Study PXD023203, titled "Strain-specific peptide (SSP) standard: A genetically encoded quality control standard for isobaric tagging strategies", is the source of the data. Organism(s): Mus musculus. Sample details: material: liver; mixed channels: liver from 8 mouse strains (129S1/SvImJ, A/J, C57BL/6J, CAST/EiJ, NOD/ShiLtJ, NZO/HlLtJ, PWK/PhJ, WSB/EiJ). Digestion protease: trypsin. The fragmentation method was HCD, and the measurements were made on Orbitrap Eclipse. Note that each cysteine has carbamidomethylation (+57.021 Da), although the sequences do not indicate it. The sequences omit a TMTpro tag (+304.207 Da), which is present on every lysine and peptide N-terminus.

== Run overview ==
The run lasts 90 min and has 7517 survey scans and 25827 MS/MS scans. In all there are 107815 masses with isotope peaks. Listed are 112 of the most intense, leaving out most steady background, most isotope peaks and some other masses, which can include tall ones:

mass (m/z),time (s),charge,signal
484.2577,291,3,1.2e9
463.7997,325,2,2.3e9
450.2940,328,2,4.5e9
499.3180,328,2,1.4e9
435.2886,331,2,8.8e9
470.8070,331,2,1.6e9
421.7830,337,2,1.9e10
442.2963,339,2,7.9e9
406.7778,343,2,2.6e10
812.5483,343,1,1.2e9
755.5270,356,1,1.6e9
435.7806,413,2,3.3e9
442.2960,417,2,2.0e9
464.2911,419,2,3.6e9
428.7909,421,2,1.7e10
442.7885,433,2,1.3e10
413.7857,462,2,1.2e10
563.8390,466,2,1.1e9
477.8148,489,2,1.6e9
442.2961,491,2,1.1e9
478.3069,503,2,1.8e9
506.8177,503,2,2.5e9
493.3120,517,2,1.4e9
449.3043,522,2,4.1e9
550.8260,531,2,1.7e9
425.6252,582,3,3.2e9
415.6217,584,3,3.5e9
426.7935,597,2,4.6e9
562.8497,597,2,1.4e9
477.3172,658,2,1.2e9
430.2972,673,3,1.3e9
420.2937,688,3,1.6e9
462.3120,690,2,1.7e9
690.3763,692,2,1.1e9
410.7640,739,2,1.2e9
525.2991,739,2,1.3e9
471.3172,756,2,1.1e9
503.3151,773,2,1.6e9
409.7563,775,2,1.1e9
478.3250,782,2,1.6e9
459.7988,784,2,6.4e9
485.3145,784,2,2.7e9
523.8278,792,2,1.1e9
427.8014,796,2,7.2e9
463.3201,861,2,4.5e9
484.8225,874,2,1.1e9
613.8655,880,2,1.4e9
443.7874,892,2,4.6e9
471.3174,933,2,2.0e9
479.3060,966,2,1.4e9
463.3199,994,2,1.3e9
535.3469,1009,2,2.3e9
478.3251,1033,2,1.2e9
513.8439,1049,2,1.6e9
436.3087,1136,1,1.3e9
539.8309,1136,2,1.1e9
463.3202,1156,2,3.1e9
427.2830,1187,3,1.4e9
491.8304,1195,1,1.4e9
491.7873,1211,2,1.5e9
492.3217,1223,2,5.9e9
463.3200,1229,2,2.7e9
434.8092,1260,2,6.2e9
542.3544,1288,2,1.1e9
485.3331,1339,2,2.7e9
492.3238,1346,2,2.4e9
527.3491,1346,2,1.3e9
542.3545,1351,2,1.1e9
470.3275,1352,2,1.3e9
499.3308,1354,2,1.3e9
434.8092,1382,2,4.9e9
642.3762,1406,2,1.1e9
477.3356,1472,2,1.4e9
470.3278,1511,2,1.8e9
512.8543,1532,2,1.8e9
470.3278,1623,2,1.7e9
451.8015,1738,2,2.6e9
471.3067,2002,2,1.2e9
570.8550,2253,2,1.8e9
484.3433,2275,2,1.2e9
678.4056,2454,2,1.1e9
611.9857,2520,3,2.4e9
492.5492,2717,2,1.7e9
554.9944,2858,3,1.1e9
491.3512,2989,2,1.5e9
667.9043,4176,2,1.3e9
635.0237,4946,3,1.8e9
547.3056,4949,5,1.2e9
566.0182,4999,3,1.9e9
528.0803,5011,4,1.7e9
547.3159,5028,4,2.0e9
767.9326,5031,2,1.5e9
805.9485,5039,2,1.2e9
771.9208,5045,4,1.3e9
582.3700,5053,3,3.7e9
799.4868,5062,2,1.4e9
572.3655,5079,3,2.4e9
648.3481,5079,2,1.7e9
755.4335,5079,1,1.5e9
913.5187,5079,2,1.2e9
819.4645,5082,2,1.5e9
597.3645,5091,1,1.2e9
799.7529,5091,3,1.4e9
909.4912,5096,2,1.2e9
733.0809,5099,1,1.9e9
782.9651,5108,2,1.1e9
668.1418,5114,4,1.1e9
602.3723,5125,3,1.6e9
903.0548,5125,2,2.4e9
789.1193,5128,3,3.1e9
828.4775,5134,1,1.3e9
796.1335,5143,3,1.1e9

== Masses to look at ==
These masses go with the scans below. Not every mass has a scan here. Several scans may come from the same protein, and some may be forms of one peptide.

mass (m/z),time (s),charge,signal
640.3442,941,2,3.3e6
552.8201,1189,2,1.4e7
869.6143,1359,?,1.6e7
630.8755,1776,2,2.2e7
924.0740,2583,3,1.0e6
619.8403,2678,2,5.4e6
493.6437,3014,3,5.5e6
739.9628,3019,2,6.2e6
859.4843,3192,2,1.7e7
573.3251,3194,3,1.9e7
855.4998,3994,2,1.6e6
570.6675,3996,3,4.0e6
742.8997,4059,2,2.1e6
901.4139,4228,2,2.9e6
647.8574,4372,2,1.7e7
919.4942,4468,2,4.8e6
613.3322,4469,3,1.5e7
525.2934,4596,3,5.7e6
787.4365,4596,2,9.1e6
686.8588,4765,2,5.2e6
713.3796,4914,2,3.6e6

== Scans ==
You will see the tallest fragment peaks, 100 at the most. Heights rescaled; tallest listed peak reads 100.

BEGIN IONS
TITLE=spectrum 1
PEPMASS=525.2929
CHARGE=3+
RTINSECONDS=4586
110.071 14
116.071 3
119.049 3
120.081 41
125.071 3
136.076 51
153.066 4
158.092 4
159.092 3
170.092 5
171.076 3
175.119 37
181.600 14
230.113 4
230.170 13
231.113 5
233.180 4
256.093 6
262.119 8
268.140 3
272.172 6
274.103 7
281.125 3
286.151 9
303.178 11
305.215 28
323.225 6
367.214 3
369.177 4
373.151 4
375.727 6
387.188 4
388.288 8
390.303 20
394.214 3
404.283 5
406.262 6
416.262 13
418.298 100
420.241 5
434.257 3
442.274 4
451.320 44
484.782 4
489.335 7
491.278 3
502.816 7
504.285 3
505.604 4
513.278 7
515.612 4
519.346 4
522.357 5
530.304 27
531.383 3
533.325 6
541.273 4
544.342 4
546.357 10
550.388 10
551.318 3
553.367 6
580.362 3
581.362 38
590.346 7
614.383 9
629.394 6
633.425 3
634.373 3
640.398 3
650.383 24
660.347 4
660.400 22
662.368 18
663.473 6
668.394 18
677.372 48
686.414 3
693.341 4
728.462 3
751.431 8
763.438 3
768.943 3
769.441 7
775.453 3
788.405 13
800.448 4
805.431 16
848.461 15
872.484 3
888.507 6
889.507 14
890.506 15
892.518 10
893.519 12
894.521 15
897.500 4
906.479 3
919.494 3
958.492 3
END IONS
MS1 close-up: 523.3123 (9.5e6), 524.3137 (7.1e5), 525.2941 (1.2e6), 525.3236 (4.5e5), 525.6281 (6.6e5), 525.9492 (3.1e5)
Labelled peaks:
175.12 → y1+
303.18 → y2+
416.26 → y3+
530.30 → y4+
677.37 → y5+
805.43 → y6+
906.48 → y7+
418.30 → b1+
581.36 → b2+
668.39 → b3+
769.44 → b4+
897.50 → b5+
158.09 → y1-NH3+
286.15 → y2-NH3+
513.28 → y4-NH3+
660.35 → y5-NH3+
788.41 → y6-NH3+
650.38 → b3-H2O+
751.43 → b4-H2O+
390.30 → a1+
553.37 → a2+
640.40 → a3+
230.11 → int TQ
262.12 → int FN
120.08 → immonium F
136.08 → immonium Y
305.22 → tag ion
ID: LYSTQFNLQR [high, 99%]
Protein: Flavin-containing monooxygenase 1 (Fmo1, P50285)

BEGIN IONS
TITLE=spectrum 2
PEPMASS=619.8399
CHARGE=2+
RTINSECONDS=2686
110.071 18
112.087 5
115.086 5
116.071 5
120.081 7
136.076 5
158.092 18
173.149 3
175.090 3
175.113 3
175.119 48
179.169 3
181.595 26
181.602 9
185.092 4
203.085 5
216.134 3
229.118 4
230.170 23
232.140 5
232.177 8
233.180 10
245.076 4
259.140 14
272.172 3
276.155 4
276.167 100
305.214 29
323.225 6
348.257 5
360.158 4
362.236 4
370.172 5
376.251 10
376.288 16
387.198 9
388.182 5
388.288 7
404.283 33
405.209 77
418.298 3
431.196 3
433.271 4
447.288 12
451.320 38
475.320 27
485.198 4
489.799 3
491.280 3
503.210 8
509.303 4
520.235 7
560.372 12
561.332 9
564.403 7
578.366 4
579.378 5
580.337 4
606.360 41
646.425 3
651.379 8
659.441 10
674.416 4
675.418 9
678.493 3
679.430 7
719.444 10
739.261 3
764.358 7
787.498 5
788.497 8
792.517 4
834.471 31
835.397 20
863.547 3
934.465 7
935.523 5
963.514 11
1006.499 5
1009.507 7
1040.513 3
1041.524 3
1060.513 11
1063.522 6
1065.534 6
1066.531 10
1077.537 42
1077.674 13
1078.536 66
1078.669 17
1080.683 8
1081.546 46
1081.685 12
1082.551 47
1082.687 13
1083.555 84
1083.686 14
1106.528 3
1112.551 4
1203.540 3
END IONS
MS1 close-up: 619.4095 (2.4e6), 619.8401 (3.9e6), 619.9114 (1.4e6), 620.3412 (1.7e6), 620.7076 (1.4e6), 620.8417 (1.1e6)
Labelled peaks:
175.12 → y1+
276.17 → y2+
405.21 → y3+
520.24 → y4+
764.36 → y6+
835.40 → y7+
404.28 → b1+
475.32 → b2+
606.36 → b3+
719.44 → b4+
834.47 → b5+
963.51 → b6+
158.09 → y1-NH3+
259.14 → y2-NH3+
387.20 → y3-H2O+
388.18 → y3-NH3+
503.21 → y4-NH3+
376.29 → a1+
578.37 → a3+
935.52 → a6+
360.16 → int MID
431.20 → int AMID
112.09 → immonium R-NH3
305.21 → tag ion
ID: VAMIDETR [high, 99%]
Protein: MICOS complex subunit Mic60 (Immt, Q8CAQ8)

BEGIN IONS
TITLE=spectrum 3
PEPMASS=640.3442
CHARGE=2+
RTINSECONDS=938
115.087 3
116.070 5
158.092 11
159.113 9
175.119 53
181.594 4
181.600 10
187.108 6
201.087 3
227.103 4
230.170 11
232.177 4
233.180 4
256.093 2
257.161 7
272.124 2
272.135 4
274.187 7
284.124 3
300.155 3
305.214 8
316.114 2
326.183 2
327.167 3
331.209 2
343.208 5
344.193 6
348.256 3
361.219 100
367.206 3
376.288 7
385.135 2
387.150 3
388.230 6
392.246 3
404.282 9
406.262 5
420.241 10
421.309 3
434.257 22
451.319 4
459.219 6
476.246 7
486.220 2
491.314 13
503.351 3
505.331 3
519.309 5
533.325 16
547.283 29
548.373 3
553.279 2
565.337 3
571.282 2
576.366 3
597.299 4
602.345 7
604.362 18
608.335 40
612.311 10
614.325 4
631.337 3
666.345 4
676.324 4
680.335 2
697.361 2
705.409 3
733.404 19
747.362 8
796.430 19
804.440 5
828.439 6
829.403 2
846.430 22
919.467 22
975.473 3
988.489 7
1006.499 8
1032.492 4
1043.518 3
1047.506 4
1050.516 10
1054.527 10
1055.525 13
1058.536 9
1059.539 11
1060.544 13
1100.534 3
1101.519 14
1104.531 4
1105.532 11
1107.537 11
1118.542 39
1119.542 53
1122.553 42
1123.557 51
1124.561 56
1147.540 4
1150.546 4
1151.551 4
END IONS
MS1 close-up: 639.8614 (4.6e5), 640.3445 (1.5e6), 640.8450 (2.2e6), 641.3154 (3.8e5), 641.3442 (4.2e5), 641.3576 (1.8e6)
Labelled peaks:
175.12 → y1+
274.19 → y2+
361.22 → y3+
476.25 → y4+
547.28 → y5+
676.32 → y6+
747.36 → y7+
846.43 → y8+
434.26 → b1+
533.33 → b2+
604.36 → b3+
733.40 → b4+
804.44 → b5+
919.47 → b6+
1006.50 → b7+
158.09 → y1-NH3+
257.16 → y2-NH3+
343.21 → y3-H2O+
344.19 → y3-NH3+
459.22 → y4-NH3+
829.40 → y8-NH3+
988.49 → b7-H2O+
406.26 → a1+
505.33 → a2+
576.37 → a3+
705.41 → a4+
631.34 → precursor-H2O++
272.12 → int AEA
300.16 → int VAE
316.11 → int EAD
387.15 → int AEAD
305.21 → tag ion
ID: EVAEADSVR [high, 99%]
Protein: Plectin (Plec, Q9QXS1)

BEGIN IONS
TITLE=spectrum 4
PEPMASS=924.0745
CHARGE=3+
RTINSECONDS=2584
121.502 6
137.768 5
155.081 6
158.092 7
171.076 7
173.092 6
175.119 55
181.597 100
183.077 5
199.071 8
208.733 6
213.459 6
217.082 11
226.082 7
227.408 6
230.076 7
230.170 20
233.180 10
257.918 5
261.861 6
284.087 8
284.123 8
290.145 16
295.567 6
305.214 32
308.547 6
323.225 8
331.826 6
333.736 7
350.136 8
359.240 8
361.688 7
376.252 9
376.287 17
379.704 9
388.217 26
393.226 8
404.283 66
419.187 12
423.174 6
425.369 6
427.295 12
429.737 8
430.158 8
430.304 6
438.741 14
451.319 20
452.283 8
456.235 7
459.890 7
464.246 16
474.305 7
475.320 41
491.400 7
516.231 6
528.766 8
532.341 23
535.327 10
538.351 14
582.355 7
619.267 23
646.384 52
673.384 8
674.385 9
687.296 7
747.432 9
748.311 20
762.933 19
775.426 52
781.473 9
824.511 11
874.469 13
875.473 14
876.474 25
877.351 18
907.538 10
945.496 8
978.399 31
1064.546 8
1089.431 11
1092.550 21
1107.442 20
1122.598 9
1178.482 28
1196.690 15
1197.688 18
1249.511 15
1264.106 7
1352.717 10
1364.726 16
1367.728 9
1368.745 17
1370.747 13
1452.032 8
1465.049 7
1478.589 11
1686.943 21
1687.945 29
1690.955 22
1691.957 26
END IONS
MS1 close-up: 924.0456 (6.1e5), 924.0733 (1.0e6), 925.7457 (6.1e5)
Labelled peaks:
175.12 → y1+
290.15 → y2+
419.19 → y3+
619.27 → y5+
748.31 → y6+
877.35 → y7+
978.40 → y8+
1107.44 → y9+
1178.48 → y10+
1249.51 → y11+
1478.59 → y13+
404.28 → b1+
475.32 → b2+
532.34 → b3+
646.38 → b4+
775.43 → b5+
876.47 → b6+
1092.55 → b8+
158.09 → y1-NH3+
1089.43 → y9-H2O+
945.50 → b7-H2O+
376.29 → a1+
747.43 → a5+
430.16 → int AEND
305.21 → tag ion
ID: VAGNETSEAENDAAETEEAEEDR [high, 99%]
Protein: Thyroid hormone-inducible hepatic protein (Thrsp, Q62264)

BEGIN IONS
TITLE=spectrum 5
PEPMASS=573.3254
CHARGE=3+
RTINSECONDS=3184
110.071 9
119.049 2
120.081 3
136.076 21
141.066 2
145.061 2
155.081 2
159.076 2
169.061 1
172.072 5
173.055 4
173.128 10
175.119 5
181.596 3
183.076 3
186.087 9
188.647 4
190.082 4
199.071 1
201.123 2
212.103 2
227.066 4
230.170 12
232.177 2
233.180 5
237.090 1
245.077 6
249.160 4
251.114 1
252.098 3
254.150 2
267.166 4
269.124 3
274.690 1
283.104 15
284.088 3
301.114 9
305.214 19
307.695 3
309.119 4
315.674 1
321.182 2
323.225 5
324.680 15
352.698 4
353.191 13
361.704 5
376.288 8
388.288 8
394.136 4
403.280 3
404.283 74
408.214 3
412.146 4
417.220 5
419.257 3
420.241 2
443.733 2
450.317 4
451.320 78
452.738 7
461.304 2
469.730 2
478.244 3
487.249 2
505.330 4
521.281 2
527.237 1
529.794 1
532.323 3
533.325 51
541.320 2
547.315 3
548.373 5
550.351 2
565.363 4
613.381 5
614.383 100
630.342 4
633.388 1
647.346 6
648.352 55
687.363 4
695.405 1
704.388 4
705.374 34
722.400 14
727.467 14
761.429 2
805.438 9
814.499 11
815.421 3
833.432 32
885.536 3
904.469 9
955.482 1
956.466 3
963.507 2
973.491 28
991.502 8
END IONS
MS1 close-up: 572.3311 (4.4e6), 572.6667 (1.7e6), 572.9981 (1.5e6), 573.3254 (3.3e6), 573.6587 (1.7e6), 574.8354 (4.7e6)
Labelled peaks:
451.32 → y1+
614.38 → y2+
307.70 → y2++
727.47 → y3+
814.50 → y4+
885.54 → y5+
404.28 → b1+
533.33 → b2+
648.35 → b3+
705.37 → b4+
833.43 → b5+
904.47 → b6+
991.50 → b7+
630.34 → b3-H2O+
687.36 → b4-H2O+
815.42 → b5-H2O+
973.49 → b7-H2O+
376.29 → a1+
505.33 → a2+
805.44 → a5+
963.51 → a7+
141.07 → int AS-H2O
145.06 → int DG-CO
159.08 → int AS
173.06 → int DG
173.13 → int SL-CO
186.09 → int GQ
201.12 → int SL
227.07 → int ED-H2O
245.08 → int ED
301.11 → int DGQ
136.08 → immonium Y
305.21 → tag ion
ID: VEDGQASLYK [high, 99%]
Protein: Flavin-containing monooxygenase 1 (Fmo1, P50285)

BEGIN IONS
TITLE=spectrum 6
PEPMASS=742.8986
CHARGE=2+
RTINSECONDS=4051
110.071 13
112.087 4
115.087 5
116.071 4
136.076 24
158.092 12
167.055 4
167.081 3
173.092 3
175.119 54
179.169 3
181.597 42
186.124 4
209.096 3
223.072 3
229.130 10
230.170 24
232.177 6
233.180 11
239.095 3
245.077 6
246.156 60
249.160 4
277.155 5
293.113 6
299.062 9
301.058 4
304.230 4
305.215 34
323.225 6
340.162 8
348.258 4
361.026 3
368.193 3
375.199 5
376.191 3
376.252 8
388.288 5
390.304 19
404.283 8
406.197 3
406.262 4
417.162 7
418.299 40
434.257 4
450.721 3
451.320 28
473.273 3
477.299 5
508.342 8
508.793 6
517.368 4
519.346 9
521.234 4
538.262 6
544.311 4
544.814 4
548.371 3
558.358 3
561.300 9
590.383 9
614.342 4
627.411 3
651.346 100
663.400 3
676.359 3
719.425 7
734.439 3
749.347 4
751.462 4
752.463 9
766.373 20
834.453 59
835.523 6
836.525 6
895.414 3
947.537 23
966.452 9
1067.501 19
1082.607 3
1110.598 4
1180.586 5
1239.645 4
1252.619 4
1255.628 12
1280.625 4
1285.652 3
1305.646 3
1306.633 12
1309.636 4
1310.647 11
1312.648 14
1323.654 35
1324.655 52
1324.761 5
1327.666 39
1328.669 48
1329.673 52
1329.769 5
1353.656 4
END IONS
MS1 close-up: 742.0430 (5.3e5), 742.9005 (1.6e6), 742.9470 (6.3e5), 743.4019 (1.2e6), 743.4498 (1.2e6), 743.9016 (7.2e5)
Labelled peaks:
175.12 → y1+
246.16 → y2+
375.20 → y3+
538.26 → y4+
651.35 → y5+
766.37 → y6+
895.41 → y7+
966.45 → y8+
1067.50 → y9+
418.30 → b1+
519.35 → b2+
590.38 → b3+
719.43 → b4+
834.45 → b5+
947.54 → b6+
1110.60 → b7+
1239.65 → b8+
158.09 → y1-NH3+
229.13 → y2-NH3+
521.23 → y4-NH3+
749.35 → y6-NH3+
390.30 → a1+
1082.61 → a7+
173.09 → int TA
245.08 → int ED
249.16 → int LY-CO
277.16 → int LY
293.11 → int YE
406.20 → int LYE
417.16 → int TAED
112.09 → immonium R-NH3
136.08 → immonium Y
305.22 → tag ion
ID: LTAEDLYEAR [high, 99%]
Protein: Plectin (Plec, Q9QXS1)

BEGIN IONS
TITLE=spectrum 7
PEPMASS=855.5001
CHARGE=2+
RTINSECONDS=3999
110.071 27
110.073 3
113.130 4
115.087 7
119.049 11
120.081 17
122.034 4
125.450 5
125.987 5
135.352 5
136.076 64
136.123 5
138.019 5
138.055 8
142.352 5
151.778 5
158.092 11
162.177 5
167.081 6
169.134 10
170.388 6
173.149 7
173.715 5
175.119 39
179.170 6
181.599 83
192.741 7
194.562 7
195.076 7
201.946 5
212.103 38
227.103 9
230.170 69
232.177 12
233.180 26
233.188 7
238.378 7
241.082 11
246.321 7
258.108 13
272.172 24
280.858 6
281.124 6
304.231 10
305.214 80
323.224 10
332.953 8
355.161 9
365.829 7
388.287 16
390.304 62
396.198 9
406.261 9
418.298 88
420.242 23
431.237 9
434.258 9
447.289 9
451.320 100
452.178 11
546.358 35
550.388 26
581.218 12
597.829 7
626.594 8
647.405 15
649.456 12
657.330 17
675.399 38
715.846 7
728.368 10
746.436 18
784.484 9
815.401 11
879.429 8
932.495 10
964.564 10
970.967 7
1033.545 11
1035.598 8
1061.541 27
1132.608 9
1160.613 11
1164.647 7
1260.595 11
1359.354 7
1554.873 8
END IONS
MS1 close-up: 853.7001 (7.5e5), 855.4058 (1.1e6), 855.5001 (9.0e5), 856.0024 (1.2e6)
Labelled peaks:
451.32 → y1+
550.39 → y2+
649.46 → y3+
964.56 → y6+
1035.60 → y7+
1164.65 → y8+
418.30 → b1+
546.36 → b2+
675.40 → b3+
746.44 → b4+
932.50 → b6+
1061.54 → b7+
1160.61 → b8+
390.30 → a1+
647.41 → a3+
1033.55 → a7+
258.11 → int EAG
305.21 → tag ion
ID: IQEAGT[Formyl]EVVK [fairly high, 85%]; something else [very low, 15%]
Protein: Malate dehydrogenase, mitochondrial (Mdh2, P08249)

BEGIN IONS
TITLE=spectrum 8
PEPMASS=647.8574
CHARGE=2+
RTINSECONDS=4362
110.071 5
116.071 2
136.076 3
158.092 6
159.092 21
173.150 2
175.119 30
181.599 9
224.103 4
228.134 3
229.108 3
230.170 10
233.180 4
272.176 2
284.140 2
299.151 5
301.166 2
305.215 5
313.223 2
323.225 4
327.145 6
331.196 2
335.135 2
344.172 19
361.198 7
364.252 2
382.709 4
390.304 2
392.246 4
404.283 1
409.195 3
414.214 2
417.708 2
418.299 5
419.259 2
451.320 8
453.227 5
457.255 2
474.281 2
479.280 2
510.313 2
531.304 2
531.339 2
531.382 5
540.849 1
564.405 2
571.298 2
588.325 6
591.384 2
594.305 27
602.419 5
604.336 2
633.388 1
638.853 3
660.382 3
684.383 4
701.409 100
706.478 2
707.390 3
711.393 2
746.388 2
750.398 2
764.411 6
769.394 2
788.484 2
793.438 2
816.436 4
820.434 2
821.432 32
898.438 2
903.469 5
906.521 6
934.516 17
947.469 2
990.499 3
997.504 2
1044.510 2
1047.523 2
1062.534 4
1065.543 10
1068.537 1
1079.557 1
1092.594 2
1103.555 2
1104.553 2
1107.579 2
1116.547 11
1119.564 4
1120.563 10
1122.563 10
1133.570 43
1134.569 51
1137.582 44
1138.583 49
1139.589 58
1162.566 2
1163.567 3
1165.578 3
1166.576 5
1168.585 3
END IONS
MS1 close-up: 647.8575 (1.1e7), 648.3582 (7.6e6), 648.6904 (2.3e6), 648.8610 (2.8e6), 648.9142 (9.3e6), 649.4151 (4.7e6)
Labelled peaks:
175.12 → y1+
361.20 → y2+
474.28 → y3+
531.30 → y4+
588.33 → y5+
701.41 → y6+
816.44 → y7+
903.47 → y8+
392.25 → b1+
479.28 → b2+
594.31 → b3+
707.39 → b4+
764.41 → b5+
821.43 → b6+
934.52 → b7+
158.09 → y1-NH3+
344.17 → y2-NH3+
457.26 → y3-NH3+
571.30 → y5-NH3+
684.38 → y6-NH3+
364.25 → a1+
793.44 → a6+
906.52 → a7+
638.85 → precursor-H2O++
228.13 → int LGG
414.21 → int GGLW
159.09 → immonium W
305.22 → tag ion
ID: SSDLGGLWR [high, 99%]
Protein: Flavin-containing monooxygenase 1 (Fmo1, P50285)

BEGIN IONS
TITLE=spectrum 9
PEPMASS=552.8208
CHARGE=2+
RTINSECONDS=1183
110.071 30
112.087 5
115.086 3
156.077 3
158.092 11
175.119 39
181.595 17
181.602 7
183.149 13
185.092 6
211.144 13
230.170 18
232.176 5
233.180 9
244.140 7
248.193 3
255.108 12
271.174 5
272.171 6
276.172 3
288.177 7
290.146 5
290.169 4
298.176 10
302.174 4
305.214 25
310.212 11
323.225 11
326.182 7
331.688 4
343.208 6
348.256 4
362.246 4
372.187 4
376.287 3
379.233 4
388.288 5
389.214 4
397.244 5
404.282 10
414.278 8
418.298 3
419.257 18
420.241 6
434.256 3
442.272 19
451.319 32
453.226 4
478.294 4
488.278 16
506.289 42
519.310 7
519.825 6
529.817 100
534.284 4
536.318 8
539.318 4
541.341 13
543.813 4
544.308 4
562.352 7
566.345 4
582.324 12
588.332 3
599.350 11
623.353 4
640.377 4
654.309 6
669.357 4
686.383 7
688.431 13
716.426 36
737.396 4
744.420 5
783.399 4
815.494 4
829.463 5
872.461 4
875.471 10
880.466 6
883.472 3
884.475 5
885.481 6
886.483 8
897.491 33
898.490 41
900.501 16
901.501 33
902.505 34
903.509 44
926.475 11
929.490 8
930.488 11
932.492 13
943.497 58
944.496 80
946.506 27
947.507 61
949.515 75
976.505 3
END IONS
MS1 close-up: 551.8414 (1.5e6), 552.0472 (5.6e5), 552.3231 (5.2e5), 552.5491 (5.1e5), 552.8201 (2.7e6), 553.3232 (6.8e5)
Labelled peaks:
175.12 → y1+
290.15 → y2+
389.21 → y3+
599.35 → y5+
686.38 → y6+
419.26 → b1+
506.29 → b2+
716.43 → b4+
815.49 → b5+
158.09 → y1-NH3+
372.19 → y3-NH3+
582.32 → y5-NH3+
669.36 → y6-NH3+
488.28 → b2-H2O+
478.29 → a2+
688.43 → a4+
543.81 → precursor-H2O++
544.31 → precursor-NH3++
112.09 → immonium R-NH3
305.21 → tag ion
ID: NSPLVS[Formyl]R [fairly high, 90%]
Protein: Malate dehydrogenase, mitochondrial (Mdh2, P08249)

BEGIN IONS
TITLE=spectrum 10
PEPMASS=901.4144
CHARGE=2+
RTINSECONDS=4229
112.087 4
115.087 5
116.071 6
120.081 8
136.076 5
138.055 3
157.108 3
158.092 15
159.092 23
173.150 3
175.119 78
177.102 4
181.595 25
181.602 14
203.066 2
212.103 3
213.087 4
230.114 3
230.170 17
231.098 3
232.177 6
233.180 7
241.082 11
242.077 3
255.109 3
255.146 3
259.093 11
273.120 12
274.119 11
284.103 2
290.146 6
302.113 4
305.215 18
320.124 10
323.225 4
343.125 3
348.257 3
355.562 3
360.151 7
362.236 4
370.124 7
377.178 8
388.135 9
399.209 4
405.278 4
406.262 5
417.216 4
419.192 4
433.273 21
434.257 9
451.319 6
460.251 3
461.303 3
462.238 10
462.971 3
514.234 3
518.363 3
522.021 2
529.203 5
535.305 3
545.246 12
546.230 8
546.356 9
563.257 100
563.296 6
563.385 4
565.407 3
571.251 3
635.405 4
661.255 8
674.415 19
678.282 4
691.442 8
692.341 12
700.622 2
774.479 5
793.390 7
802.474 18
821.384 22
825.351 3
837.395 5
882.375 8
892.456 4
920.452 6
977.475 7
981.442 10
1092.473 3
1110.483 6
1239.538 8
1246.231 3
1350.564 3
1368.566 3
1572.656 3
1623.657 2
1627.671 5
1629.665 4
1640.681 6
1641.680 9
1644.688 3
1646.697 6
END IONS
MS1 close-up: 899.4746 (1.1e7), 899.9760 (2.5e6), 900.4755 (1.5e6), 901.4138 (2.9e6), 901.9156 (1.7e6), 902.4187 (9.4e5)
Labelled peaks:
175.12 → y1+
290.15 → y2+
377.18 → y3+
563.26 → y4+
678.28 → y5+
825.35 → y6+
882.38 → y7+
981.44 → y8+
1110.48 → y9+
1239.54 → y10+
1368.57 → y11+
434.26 → b1+
563.30 → b2+
692.34 → b3+
821.38 → b4+
920.45 → b5+
977.48 → b6+
157.11 → y1-H2O+
158.09 → y1-NH3+
273.12 → y2-NH3+
360.15 → y3-NH3+
545.25 → y4-H2O+
546.23 → y4-NH3+
661.26 → y5-NH3+
1092.47 → y9-H2O+
1350.56 → y11-H2O+
406.26 → a1+
535.31 → a2+
793.39 → a4+
892.46 → a5+
203.07 → int SD
231.10 → int EE-CO
241.08 → int EE-H2O
259.09 → int EE
274.12 → int WS
302.11 → int DW
320.12 → int GFD
370.12 → int EEE-H2O
388.14 → int EEE
419.19 → int VGFD
112.09 → immonium R-NH3
120.08 → immonium F
159.09 → immonium W
305.22 → tag ion
ID: EEEEVGFDWSDR [high, 99%]
Protein: Plectin (Plec, Q9QXS1)

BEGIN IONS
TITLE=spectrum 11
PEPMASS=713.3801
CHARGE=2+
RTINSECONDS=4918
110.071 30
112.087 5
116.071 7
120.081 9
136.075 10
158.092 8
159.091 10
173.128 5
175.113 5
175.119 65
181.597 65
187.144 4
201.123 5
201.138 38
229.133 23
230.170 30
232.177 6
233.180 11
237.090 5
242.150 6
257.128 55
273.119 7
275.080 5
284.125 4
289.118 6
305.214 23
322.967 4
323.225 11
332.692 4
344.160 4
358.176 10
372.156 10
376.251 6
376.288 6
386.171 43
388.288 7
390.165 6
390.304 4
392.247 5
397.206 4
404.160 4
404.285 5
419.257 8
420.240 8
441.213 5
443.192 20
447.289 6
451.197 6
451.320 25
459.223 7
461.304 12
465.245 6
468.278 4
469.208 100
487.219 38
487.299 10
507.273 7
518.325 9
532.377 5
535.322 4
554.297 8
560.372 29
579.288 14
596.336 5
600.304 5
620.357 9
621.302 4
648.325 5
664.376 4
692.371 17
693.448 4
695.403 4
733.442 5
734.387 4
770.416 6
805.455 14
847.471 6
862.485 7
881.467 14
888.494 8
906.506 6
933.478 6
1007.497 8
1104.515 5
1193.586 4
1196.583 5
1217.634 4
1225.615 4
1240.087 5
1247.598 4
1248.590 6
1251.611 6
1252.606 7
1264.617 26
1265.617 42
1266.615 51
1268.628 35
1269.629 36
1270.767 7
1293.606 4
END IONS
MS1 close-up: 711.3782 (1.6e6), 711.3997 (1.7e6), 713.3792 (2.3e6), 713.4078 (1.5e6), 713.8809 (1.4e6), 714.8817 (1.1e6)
Labelled peaks:
175.12 → y1+
621.30 → y5+
734.39 → y6+
847.47 → y7+
1007.50 → y8+
419.26 → b1+
579.29 → b2+
692.37 → b3+
805.46 → b4+
906.51 → b5+
158.09 → y1-NH3+
273.12 → y2-NH3+
404.16 → y3-NH3+
888.49 → b5-H2O+
664.38 → a3+
112.09 → immonium R-NH3
305.21 → tag ion
ID: NCLLTVMDR [fairly high, 90%]
Protein: Thyroid hormone-inducible hepatic protein (Thrsp, Q62264)
Likely also present: YQVADHWYPADLQAR (3+, m/z 713.03): y4+ 487.30, b2+ 596.34, b3+ 695.40, y7+ 770.42, b5+ 881.47, y8+ 933.48

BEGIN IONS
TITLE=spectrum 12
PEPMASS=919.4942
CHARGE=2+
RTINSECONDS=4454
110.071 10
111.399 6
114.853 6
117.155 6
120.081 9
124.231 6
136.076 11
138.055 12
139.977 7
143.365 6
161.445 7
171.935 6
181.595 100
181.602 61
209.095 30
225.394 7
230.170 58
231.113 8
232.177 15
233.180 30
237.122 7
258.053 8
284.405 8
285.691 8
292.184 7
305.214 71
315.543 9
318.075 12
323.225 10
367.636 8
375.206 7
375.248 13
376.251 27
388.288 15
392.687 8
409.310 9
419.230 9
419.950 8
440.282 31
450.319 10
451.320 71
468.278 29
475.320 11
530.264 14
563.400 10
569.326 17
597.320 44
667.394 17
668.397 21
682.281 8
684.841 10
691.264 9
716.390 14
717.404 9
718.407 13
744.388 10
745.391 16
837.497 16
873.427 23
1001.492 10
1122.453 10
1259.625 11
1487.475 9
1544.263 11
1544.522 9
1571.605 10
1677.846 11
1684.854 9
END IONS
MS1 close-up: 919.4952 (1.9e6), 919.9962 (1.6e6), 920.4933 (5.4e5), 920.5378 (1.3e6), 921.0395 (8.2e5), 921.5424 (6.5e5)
Labelled peaks:
451.32 → y1+
667.39 → y3+
837.50 → y5+
468.28 → b1+
597.32 → b2+
744.39 → b3+
873.43 → b4+
1001.49 → b5+
440.28 → a1+
569.33 → a2+
716.39 → a3+
120.08 → immonium F
136.08 → immonium Y
305.21 → tag ion
ID: YEFEQGLSEK [high, 99%]
Protein: MICOS complex subunit Mic60 (Immt, Q8CAQ8)

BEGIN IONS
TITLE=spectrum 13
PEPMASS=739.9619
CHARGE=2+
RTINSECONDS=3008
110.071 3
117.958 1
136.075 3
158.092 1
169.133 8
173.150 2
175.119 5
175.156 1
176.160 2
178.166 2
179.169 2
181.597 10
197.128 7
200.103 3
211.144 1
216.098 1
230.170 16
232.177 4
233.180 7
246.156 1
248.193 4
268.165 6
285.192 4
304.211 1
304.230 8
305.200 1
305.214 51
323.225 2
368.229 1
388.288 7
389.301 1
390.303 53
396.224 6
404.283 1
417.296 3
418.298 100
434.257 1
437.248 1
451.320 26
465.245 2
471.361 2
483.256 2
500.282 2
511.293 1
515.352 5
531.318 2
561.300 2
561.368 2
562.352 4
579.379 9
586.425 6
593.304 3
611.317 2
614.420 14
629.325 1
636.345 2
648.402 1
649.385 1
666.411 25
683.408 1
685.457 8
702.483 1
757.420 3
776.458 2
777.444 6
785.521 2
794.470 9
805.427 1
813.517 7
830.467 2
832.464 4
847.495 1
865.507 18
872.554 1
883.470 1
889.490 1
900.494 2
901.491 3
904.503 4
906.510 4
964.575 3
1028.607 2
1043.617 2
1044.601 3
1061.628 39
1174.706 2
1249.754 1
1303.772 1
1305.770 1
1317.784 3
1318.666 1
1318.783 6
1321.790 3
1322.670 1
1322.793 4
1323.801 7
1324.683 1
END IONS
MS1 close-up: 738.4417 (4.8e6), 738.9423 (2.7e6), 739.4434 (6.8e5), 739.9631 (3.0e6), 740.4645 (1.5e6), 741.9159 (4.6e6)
Labelled peaks:
451.32 → y1+
579.38 → y2+
666.41 → y3+
794.47 → y4+
865.51 → y5+
964.58 → y6+
1061.63 → y7+
531.32 → y7++
418.30 → b1+
515.35 → b2+
614.42 → b3+
685.46 → b4+
813.52 → b5+
1028.61 → b7+
561.37 → y2-H2O+
562.35 → y2-NH3+
648.40 → y3-H2O+
649.39 → y3-NH3+
776.46 → y4-H2O+
777.44 → y4-NH3+
847.50 → y5-H2O+
1043.62 → y7-H2O+
1044.60 → y7-NH3+
390.30 → a1+
586.43 → a3+
785.52 → a5+
169.13 → int PV-CO
197.13 → int PV
200.10 → int AQ
216.10 → int QS
268.17 → int PVA
396.22 → int PVAQ
483.26 → int PVAQS
611.32 → int PVAQSQ
305.21 → tag ion
ID: LPVAQSQK [high, 99%]
Protein: MICOS complex subunit Mic60 (Immt, Q8CAQ8)

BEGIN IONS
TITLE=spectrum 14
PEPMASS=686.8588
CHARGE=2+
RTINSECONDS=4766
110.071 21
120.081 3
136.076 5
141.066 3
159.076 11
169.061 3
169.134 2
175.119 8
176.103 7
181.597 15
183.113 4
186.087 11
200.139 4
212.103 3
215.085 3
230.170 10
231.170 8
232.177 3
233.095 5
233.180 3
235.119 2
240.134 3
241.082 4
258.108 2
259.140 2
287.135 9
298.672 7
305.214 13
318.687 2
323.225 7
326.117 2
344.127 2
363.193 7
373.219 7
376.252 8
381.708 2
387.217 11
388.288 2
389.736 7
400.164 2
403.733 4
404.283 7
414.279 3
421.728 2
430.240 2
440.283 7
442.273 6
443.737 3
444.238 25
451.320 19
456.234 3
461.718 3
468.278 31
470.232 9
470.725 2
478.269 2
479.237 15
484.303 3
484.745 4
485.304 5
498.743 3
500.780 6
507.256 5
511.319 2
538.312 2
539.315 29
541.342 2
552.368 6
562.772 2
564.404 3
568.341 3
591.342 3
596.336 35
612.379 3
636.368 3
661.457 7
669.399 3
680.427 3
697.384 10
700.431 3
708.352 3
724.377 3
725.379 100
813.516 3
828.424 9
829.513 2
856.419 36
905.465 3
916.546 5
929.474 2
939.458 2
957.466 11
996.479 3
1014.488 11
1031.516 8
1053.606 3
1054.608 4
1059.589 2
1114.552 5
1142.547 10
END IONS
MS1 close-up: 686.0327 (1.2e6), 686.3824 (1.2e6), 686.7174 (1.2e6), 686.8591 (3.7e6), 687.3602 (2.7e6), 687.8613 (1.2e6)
Labelled peaks:
231.17 → y2+
468.28 → b1+
596.34 → b2+
725.38 → b3+
856.42 → b4+
957.47 → b5+
1014.49 → b6+
1142.55 → b7+
708.35 → b3-NH3+
939.46 → b5-H2O+
996.48 → b6-H2O+
440.28 → a1+
568.34 → a2+
697.38 → a3+
828.42 → a4+
929.47 → a5+
1114.55 → a7+
287.14 → int TGQ
136.08 → immonium Y
305.21 → tag ion
232.18 → y2+ isotope
ID: YQEMTGQVL [high, 99%]
Protein: Thyroid hormone-inducible hepatic protein (Thrsp, Q62264)

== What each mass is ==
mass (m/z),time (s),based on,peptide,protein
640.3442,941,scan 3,EVAEADSVR,Plec
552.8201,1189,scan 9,NSPLVS[Formyl]R,Mdh2
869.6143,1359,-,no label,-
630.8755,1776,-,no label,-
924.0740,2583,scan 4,VAGNETSEAENDAAETEEAEEDR,Thrsp
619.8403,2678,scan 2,VAMIDETR,Immt
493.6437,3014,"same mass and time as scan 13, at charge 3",LPVAQSQK,Immt
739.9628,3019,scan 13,LPVAQSQK,Immt
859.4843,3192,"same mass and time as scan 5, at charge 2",VEDGQASLYK,Fmo1
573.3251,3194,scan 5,VEDGQASLYK,Fmo1
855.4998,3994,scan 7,IQEAGT[Formyl]EVVK,Mdh2
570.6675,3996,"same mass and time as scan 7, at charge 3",IQEAGT[Formyl]EVVK,Mdh2
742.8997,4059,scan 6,LTAEDLYEAR,Plec
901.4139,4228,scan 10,EEEEVGFDWSDR,Plec
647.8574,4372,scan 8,SSDLGGLWR,Fmo1
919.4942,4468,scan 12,YEFEQGLSEK,Immt
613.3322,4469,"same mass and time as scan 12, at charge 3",YEFEQGLSEK,Immt
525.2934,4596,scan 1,LYSTQFNLQR,Fmo1
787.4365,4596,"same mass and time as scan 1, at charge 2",LYSTQFNLQR,Fmo1
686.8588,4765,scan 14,YQEMTGQVL,Thrsp
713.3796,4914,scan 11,NCLLTVMDR,Thrsp

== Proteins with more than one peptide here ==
- Scans 1, 5 and 8: 3 peptides of Flavin-containing monooxygenase 1 (Fmo1, P50285). These scans cover residues 34-42, 93-102 and 345-354 of its 532 residues.
- Scans 2, 12 and 13: 3 peptides of MICOS complex subunit Mic60 (Immt, Q8CAQ8). These scans cover residues 123-130, 506-515 and 644-651 of its 757 residues.
- Scans 3, 6 and 10: 3 peptides of Plectin (Plec, Q9QXS1). These scans cover residues 781-792, 3153-3161 and 3791-3800 of its 4691 residues.
- Scans 4, 11 and 14: 3 peptides of Thyroid hormone-inducible hepatic protein (Thrsp, Q62264). These scans cover residues 11-19, 84-106 and 142-150 of its 150 residues.
- Scans 7 and 9: 2 peptides of Malate dehydrogenase, mitochondrial (Mdh2, P08249). These scans cover residues 46-52 and 230-239 of its 338 residues.